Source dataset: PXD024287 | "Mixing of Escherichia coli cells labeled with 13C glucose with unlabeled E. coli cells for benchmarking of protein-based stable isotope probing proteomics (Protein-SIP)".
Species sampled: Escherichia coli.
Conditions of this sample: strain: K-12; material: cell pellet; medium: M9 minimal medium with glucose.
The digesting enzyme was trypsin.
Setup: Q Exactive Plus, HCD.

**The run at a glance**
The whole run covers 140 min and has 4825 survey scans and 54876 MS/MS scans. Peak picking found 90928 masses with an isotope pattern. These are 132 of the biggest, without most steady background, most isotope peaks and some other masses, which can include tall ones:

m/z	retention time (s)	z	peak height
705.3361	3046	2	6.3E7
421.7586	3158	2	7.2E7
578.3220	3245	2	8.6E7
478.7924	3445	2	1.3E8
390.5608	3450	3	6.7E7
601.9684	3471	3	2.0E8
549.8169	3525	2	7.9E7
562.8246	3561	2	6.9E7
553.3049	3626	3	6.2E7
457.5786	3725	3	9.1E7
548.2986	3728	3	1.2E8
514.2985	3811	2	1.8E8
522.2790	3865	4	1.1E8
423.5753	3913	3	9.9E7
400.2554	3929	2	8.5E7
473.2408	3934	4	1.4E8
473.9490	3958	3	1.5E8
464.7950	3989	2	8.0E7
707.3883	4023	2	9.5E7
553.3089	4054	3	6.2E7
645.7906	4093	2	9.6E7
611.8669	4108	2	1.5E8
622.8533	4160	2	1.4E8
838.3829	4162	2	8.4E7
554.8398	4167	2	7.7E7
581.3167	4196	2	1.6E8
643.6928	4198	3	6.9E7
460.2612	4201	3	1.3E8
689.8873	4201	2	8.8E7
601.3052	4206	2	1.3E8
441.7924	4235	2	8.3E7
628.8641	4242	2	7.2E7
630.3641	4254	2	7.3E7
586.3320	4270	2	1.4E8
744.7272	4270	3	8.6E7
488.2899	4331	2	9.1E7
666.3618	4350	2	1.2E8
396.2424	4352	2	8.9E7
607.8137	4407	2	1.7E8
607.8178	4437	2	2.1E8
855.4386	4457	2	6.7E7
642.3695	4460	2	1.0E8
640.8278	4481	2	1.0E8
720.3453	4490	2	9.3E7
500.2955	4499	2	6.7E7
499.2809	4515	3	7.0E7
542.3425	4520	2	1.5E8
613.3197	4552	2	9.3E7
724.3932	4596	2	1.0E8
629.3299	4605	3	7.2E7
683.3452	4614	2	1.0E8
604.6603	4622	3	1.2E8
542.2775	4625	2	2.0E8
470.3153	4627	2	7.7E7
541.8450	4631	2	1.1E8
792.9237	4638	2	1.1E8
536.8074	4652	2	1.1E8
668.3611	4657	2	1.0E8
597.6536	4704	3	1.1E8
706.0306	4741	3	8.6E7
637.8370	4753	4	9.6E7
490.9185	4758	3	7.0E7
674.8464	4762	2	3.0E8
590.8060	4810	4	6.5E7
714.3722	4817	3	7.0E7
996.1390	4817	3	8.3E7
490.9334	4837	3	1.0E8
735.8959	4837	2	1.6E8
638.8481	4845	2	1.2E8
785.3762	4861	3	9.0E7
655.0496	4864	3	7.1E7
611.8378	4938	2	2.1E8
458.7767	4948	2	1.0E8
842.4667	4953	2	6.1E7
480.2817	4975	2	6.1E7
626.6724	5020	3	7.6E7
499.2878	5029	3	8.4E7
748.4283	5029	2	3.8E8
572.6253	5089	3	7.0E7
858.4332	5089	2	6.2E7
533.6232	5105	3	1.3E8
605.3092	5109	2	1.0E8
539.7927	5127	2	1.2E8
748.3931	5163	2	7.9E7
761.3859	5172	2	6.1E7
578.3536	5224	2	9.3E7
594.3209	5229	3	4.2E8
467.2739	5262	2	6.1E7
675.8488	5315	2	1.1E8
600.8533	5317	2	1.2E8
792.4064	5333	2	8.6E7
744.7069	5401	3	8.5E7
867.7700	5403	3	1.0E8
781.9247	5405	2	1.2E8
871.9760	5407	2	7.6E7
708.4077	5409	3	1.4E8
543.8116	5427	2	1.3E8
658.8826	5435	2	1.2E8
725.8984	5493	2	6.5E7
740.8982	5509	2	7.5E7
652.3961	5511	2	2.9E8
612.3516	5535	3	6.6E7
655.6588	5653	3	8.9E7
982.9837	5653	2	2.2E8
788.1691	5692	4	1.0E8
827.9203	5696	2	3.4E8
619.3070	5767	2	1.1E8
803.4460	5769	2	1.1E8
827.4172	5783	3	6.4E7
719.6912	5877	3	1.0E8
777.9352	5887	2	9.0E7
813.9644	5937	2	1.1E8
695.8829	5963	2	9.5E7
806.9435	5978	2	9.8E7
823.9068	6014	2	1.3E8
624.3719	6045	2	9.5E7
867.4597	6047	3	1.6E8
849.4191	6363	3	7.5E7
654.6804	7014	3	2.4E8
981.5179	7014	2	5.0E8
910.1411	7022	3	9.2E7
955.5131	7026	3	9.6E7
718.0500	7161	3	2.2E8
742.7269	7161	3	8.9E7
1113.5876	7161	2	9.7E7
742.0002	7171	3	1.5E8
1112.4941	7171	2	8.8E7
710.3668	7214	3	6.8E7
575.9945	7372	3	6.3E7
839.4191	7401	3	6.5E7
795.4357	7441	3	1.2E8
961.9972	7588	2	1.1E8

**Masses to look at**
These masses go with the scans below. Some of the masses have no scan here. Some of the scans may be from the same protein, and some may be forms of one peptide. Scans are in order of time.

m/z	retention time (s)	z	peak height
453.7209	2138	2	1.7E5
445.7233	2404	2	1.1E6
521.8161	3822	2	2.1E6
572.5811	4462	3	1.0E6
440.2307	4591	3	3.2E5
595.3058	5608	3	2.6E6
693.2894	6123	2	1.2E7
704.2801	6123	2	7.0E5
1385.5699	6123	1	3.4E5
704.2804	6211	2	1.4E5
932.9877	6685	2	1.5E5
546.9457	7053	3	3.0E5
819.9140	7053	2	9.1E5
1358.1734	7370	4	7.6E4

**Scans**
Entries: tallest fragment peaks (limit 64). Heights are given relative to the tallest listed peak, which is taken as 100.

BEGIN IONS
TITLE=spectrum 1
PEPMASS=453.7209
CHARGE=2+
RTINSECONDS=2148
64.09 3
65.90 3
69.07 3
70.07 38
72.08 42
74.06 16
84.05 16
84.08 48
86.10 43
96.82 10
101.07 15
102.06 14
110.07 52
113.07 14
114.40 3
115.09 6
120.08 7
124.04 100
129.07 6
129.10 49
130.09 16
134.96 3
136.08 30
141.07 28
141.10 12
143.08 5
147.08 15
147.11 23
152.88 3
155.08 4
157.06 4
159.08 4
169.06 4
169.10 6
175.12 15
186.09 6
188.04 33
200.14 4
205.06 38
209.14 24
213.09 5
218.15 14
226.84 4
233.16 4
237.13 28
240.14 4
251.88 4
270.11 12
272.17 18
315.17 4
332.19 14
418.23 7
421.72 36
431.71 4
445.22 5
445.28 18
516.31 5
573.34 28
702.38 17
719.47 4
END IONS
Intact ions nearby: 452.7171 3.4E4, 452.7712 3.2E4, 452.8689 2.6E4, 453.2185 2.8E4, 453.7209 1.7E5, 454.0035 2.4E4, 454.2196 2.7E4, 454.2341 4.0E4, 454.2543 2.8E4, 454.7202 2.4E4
Matched peaks:
y1: 147.11
y2: 218.15
y3: 332.19
y4: 445.28
y5: 516.31
y6: 573.34
y7: 702.38
b2: 205.06
y1-H2O: 129.10
y1-NH3: 130.09
y2-H2O: 200.14
y3-NH3: 315.17
b2-CH4SO: 141.07
b3-CH4SO: 270.11
prec-CH4SO^2+: 421.72
immonium E-H2O: 84.05
immonium K-NH3: 84.08
immonium L/I: 86.10
immonium E: 102.06
Sequence: GM[Oxidation]EGAINAK (99%)
Source protein: Isocitrate dehydrogenase [NADP] (icd, P08200)

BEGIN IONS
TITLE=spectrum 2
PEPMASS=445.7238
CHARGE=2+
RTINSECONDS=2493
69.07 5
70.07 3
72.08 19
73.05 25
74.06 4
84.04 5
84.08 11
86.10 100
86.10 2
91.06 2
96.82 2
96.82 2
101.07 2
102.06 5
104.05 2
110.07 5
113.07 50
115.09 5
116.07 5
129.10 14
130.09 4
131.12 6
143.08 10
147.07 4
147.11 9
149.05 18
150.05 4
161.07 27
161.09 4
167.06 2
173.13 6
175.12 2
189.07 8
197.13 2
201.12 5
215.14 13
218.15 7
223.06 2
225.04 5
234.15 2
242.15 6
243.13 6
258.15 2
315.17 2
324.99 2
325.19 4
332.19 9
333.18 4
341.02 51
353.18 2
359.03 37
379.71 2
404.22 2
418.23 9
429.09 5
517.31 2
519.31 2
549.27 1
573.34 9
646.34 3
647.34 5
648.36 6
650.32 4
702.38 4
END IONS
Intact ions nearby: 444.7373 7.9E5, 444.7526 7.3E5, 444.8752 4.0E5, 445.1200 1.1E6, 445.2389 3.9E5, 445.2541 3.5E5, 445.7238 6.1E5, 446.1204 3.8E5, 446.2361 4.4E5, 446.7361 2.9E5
Against scan 1, this peptide measures about 15.99 Da lighter. Shared peaks include scan 1's y1, y2, y3, y6 and y7. Moved by the same mass: scan 1's b2 to 189.07.
Matched peaks:
y1: 147.11
y2: 218.15
y3: 332.19
y6: 573.34
y7: 702.38
b2: 189.07
y1-H2O: 129.10
y1-NH3: 130.09
y2-NH3: 201.12
y3-NH3: 315.17
a2: 161.07
immonium E-H2O: 84.04
immonium K-NH3: 84.08
immonium L/I: 86.10
immonium E: 102.06
immonium M: 104.05
Sequence: GMEGAINAK (99%)
Source protein: Isocitrate dehydrogenase [NADP] (icd, P08200)
Further peaks fit a co-eluting peptide: AAVTMPSSK/2 at m/z 446.24, with b2 143.08, y2 234.15, b3 242.15, y4 418.23, y5 549.27, y6 650.32

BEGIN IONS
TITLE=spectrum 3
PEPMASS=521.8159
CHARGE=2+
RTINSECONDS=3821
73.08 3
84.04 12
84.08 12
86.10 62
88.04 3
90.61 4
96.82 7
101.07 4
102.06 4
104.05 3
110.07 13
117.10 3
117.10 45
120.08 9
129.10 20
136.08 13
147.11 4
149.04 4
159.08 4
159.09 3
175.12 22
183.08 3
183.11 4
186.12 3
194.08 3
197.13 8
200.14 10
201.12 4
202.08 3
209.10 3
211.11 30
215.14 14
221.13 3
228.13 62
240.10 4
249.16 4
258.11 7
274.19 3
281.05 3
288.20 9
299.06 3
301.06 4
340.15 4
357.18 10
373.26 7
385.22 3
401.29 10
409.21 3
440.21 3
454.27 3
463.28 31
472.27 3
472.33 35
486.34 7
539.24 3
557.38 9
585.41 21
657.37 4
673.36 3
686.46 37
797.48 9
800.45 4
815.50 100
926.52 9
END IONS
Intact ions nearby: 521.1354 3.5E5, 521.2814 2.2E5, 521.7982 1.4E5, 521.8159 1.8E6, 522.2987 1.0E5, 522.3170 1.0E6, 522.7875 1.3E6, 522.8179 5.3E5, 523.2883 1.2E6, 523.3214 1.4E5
Matched peaks:
y1: 175.12
y2: 288.20
y3: 401.29
y4: 472.33
y5: 585.41
y6: 686.46
y7: 815.50
b2: 228.13
b3: 357.18
y7-H2O: 797.48
y8-NH3: 926.52
y8-H2O^2+: 463.28
b2-NH3: 211.11
b3-NH3: 340.15
b4-H2O: 440.21
a2: 200.14
int TI-H2O: 197.13
int TI: 215.14
int QE-H2O: 240.10
int QE: 258.11
immonium E-H2O: 84.04
immonium L/I: 86.10
immonium Q: 101.07
immonium E: 102.06
Sequence: VQETIAIIR (99%)
Source protein: Valine--pyruvate aminotransferase (avtA, P09053)

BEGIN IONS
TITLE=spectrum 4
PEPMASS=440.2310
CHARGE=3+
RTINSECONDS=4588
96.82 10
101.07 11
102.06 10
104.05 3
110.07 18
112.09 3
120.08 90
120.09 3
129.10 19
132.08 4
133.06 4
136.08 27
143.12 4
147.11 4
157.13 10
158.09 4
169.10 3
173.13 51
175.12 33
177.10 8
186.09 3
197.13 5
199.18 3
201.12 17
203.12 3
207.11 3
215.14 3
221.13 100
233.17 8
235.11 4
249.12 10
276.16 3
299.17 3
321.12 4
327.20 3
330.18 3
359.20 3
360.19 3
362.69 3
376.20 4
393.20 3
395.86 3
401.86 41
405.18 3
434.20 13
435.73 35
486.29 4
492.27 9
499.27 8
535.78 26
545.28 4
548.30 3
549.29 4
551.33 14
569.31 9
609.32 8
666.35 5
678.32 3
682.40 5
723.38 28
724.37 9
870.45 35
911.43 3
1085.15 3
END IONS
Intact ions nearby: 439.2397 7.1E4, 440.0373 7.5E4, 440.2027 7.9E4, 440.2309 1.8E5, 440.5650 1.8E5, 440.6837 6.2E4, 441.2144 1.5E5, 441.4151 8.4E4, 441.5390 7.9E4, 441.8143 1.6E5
Matched peaks:
y1: 175.12
y2: 276.16
y4: 551.33
y6: 723.38
y7: 870.45
y7^2+: 435.73
y8^2+: 492.27
y9^2+: 535.78
y10^2+: 609.32
b2: 249.12
y1-NH3: 158.09
y3-H2O^2+: 203.12
a2: 221.13
int SL-CO: 173.13
int SL: 201.12
int FS-CO: 207.11
int FS: 235.11
immonium R-NH3: 112.09
immonium F: 120.08
Sequence: TFSLFGDKFTR (99%)
Source protein: Valine--pyruvate aminotransferase (avtA, P09053)

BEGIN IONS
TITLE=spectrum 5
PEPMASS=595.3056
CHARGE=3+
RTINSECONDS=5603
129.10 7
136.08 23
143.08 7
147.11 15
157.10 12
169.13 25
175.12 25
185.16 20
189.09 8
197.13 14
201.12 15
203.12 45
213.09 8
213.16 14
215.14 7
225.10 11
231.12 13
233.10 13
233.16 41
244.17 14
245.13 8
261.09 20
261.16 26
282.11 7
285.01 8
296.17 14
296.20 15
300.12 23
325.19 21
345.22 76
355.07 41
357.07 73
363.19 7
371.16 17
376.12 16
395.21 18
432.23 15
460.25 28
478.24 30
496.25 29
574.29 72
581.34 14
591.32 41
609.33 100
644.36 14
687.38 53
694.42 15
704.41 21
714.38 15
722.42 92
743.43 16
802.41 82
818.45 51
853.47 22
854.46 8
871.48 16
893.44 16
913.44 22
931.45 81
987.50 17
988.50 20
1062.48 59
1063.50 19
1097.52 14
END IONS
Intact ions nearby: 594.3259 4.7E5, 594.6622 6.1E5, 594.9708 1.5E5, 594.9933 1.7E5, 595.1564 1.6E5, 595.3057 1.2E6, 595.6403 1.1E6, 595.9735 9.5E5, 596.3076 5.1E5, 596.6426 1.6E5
Matched peaks:
y1: 175.12
y3: 345.22
y4: 460.25
y5: 574.29
y6: 687.38
y7: 802.41
y8: 931.45
y9: 1062.48
b2: 225.10
b4: 395.21
b5: 496.25
b6: 609.33
b7: 722.42
b8: 853.47
b10: 1097.52
y8-H2O: 913.44
b5-H2O: 478.24
b6-H2O: 591.32
b6-H2O^2+: 296.17
b7-H2O: 704.41
a6: 581.34
a7: 694.42
int IT-H2O: 197.13
int IT: 215.14
int ME-CO: 233.10
int LM: 245.13
int ME: 261.09
int MED: 376.12
Sequence: HSGITLLMEDLNDGLR (99%)
Source protein: Valine--pyruvate aminotransferase (avtA, P09053)

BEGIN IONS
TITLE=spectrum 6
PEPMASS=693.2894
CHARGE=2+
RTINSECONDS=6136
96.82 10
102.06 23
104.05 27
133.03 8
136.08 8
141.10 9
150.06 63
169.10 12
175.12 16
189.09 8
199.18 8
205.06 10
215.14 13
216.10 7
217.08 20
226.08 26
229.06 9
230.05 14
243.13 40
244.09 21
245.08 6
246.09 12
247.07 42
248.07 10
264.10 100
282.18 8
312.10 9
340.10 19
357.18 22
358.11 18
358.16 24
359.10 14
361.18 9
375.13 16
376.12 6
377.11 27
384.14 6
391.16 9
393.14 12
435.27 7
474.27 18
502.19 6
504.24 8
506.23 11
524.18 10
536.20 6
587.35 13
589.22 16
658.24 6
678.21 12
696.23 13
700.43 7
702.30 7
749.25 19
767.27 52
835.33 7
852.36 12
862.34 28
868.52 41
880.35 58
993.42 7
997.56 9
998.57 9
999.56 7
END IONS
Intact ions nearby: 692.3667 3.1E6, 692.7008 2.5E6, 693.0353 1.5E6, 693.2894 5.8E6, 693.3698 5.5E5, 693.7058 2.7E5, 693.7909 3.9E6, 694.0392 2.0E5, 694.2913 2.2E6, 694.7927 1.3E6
Matched peaks:
y1: 150.06
y2: 264.10
y3: 393.14
y4: 506.23
b2: 248.07
b3: 377.11
b4: 524.18
b6: 696.23
b7: 767.27
b8: 880.35
b9: 993.42
y2-H2O: 246.09
y2-NH3: 247.07
y3-H2O: 375.13
y3-NH3: 376.12
b3-H2O: 359.10
b6-H2O: 678.21
b7-H2O: 749.25
b8-H2O: 862.34
a8: 852.36
int IE-CO: 215.14
int EN-CO: 216.10
int EN-H2O: 226.08
int IE: 243.13
int EN: 244.09
int IEN: 357.18
int FGDA: 391.16
immonium E: 102.06
immonium M: 104.05
Sequence: C[Carbamidomethyl]SEFGDAIIENM (99%)
Source protein: Isocitrate dehydrogenase [NADP] (icd, P08200)
Further peaks fit a co-eluting peptide: SELNAYASQIEPALLIADR/3 at m/z 692.03, with y1 175.12, b2 217.08, y3 361.18, y4 474.27, y5 587.35, y6 700.43, y8 868.52, y9 997.56

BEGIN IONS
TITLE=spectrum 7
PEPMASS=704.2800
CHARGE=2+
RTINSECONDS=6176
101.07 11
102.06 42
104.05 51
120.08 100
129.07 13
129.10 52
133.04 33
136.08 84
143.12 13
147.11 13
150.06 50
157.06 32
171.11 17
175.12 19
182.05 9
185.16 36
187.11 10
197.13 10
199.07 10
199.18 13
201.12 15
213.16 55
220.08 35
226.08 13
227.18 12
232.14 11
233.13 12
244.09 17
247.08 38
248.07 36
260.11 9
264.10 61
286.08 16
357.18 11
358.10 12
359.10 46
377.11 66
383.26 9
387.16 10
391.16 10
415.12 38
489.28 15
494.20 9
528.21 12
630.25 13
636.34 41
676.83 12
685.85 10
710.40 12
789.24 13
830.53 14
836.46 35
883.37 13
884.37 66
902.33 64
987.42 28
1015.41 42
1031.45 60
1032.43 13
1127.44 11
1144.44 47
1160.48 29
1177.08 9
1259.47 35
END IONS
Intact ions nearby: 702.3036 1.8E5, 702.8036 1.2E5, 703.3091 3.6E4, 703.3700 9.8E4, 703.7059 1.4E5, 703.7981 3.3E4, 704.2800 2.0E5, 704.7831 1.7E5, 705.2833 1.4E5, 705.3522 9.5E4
Compared with scan 6, the neutral mass is about 21.98 Da heavier. Recurring here: scan 6's b2, b3, y1 and y2. Moved by the same mass: that scan's b7 to 789.24, b8 to 902.33, b9 to 1015.41.
Matched peaks:
y1: 150.06
y2: 264.10
y8: 884.37
y9: 1031.45
y10: 1160.48
b2: 248.07
b3: 377.11
b7: 789.24
b8: 902.33
b9: 1015.41
b10: 1144.44
y2-NH3: 247.08
b3-H2O: 359.10
a1: 133.04
a2: 220.08
a9: 987.42
int II-CO: 199.18
int EN-H2O: 226.08
int II: 227.18
int EN: 244.09
int IEN: 357.18
immonium E: 102.06
immonium M: 104.05
immonium F: 120.08
Sequence: C[Carbamidomethyl]SEFGDAIIENM + a sodium ion in place of a proton (+21.982 Da) (site open) (90%)
Source protein: Isocitrate dehydrogenase [NADP] (icd, P08200)

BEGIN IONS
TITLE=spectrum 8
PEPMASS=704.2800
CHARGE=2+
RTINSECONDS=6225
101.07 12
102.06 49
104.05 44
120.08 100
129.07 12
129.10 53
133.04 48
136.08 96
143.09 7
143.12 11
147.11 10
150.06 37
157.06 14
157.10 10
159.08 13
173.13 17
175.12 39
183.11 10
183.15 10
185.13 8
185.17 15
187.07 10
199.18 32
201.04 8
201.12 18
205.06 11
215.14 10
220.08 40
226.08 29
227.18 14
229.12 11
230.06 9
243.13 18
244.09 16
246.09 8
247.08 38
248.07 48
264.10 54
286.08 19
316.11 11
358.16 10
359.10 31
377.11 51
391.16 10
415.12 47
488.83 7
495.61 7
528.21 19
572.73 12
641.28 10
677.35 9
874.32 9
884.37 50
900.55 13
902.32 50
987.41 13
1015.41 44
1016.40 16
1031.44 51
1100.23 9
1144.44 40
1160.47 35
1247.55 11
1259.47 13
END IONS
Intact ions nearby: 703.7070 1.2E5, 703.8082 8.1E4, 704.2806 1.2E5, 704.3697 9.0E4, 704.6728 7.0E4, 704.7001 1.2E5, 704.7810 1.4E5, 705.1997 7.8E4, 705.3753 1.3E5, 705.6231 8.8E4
Same precursor as scan 7. A modification may sit on another residue here, which would move the fragments between the two sites. Recurring here: that scan's b2, b3, b10, y1, y2, y8, y9 and y10.
Matched peaks:
y1: 150.06
y2: 264.10
y3: 415.12
y4: 528.21
y5: 641.28
y8: 884.37
y9: 1031.44
y10: 1160.47
y11: 1247.55
b2: 248.07
b3: 377.11
b10: 1144.44
y2-H2O: 246.09
y2-NH3: 247.08
b2-H2O: 230.06
b3-H2O: 359.10
a1: 133.04
a2: 220.08
int DA-CO: 159.08
int AI: 185.13
int DA: 187.07
int II-CO: 199.18
int II: 227.18
int GDA: 244.09
int FGDA: 391.16
immonium E: 102.06
immonium M: 104.05
immonium F: 120.08
Sequence: C[Carbamidomethyl]SEFGDAIIENM with a sodium ion in place of a proton (+21.982 Da) (unlocalised) (90%)
Source protein: Isocitrate dehydrogenase [NADP] (icd, P08200)

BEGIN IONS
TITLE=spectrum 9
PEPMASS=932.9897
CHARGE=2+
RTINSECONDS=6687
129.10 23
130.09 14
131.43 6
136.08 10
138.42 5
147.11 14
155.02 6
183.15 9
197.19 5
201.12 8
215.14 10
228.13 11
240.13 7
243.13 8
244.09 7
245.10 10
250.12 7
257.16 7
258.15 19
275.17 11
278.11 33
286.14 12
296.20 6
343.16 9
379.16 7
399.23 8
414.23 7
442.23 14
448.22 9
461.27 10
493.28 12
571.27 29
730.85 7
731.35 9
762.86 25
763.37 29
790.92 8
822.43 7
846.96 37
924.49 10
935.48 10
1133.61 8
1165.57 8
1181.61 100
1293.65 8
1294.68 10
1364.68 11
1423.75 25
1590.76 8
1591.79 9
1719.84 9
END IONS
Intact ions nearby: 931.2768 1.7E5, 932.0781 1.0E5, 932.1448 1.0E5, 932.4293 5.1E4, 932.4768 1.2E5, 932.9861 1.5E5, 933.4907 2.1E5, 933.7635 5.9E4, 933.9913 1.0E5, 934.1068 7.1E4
Matched peaks:
y1: 147.11
y10: 1181.61
y12: 1423.75
b2: 228.13
b4: 442.23
y1-H2O: 129.10
y1-NH3: 130.09
y11-NH3: 1293.65
a4: 414.23
prec-NH3^2+: 924.49
Sequence: LNVDLEVAC[Carbamidomethyl]ARKPDHK (65%)
Source protein: Uncharacterized ATP-binding protein YghT (yghT, Q46844), if the peptide is right

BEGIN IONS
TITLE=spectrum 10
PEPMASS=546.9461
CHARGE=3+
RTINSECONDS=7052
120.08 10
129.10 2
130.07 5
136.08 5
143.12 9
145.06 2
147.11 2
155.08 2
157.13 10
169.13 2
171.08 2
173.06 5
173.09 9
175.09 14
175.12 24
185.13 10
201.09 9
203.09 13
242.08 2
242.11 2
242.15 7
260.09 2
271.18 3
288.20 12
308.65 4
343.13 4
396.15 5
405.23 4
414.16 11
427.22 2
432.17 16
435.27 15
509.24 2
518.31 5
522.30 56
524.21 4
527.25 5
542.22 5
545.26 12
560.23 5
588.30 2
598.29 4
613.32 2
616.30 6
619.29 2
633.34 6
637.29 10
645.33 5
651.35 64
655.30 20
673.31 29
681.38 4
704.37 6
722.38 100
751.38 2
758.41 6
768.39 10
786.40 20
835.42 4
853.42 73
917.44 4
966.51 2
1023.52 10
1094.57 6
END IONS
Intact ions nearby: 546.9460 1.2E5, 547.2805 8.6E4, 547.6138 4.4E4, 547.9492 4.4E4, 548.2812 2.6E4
Matched peaks:
y1: 175.12
y2: 288.20
y3: 435.27
y4: 522.30
y5: 651.35
y6: 722.38
y7: 853.42
y7^2+: 427.22
y8: 966.51
y9: 1023.52
y10: 1094.57
b2: 173.06
b3: 260.09
b5: 432.17
b6: 545.26
b7: 616.30
b8: 673.31
b9: 786.40
b10: 917.44
y2-NH3: 271.18
y5-H2O: 633.34
y6-H2O: 704.37
y7-H2O: 835.42
b3-H2O: 242.08
b4-H2O: 343.13
b5-H2O: 414.16
b6-H2O: 527.25
b7-H2O: 598.29
b8-H2O: 655.30
b9-H2O: 768.39
a2: 145.06
a7: 588.30
a8: 645.33
a9: 758.41
int TA-H2O: 155.08
int AI-CO: 157.13
int TA: 173.09
int MA-CO: 175.09
int AI: 185.13
int AE: 201.09
int MA: 203.09
int IAG: 242.15
immonium F: 120.08
Sequence: N[Deamidated]GSTAIAGIMAESFLR (90%)
Source protein: Phospho-2-dehydro-3-deoxyheptonate aldolase, Trp-sensitive (aroH, Q8X5W4)

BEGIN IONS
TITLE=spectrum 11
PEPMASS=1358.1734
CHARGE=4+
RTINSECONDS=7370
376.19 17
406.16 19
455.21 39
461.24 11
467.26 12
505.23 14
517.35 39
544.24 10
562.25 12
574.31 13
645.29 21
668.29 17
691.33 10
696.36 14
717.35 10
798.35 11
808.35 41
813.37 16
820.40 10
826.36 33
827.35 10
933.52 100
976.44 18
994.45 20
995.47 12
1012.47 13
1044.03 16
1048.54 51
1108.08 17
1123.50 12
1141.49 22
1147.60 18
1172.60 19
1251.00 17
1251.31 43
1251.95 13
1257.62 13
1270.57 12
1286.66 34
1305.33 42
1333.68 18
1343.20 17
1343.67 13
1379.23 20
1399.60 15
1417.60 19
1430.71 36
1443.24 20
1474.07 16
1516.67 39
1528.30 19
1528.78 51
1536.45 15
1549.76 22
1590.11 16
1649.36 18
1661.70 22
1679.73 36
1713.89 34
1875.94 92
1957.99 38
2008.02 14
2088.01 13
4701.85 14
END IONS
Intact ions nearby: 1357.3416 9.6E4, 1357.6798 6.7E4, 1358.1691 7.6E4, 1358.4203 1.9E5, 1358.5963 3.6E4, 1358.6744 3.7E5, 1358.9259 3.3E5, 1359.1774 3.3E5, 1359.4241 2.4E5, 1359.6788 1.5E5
Matched peaks: nothing assigned
Sequence: not identified

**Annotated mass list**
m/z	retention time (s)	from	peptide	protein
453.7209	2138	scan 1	GM[Oxidation]EGAINAK	icd
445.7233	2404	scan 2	GMEGAINAK	icd
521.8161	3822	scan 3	VQETIAIIR	avtA
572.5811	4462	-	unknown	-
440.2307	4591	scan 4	TFSLFGDKFTR	avtA
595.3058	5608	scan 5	HSGITLLMEDLNDGLR	avtA
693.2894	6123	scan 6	C[Carbamidomethyl]SEFGDAIIENM	icd
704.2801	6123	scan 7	C[Carbamidomethyl]SEFGDAIIENM with a sodium ion in place of a proton (+21.982 Da); the site is not settled	icd
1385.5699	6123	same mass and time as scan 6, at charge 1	C[Carbamidomethyl]SEFGDAIIENM	icd
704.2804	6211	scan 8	C[Carbamidomethyl]SEFGDAIIENM + a sodium ion in place of a proton (+21.982 Da) (site open)	icd
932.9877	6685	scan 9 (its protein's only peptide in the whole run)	LNVDLEVAC[Carbamidomethyl]ARKPDHK (uncertain)	yghT, if the peptide is right (rests on one peptide)
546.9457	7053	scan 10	N[Deamidated]GSTAIAGIMAESFLR	aroH
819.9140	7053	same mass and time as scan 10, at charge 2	N[Deamidated]GSTAIAGIMAESFLR	aroH
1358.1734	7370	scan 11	unknown	-

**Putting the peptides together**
- Scans 1, 2, 6, 7 and 8: 2 peptides of Isocitrate dehydrogenase [NADP] (icd, P08200). These scans cover residues 379-387 and 405-416 of its 416 residues.
- Scans 3, 4 and 5: 3 peptides of Valine--pyruvate aminotransferase (avtA, P09053). These scans cover residues 2-28 and 314-322 of its 417 residues.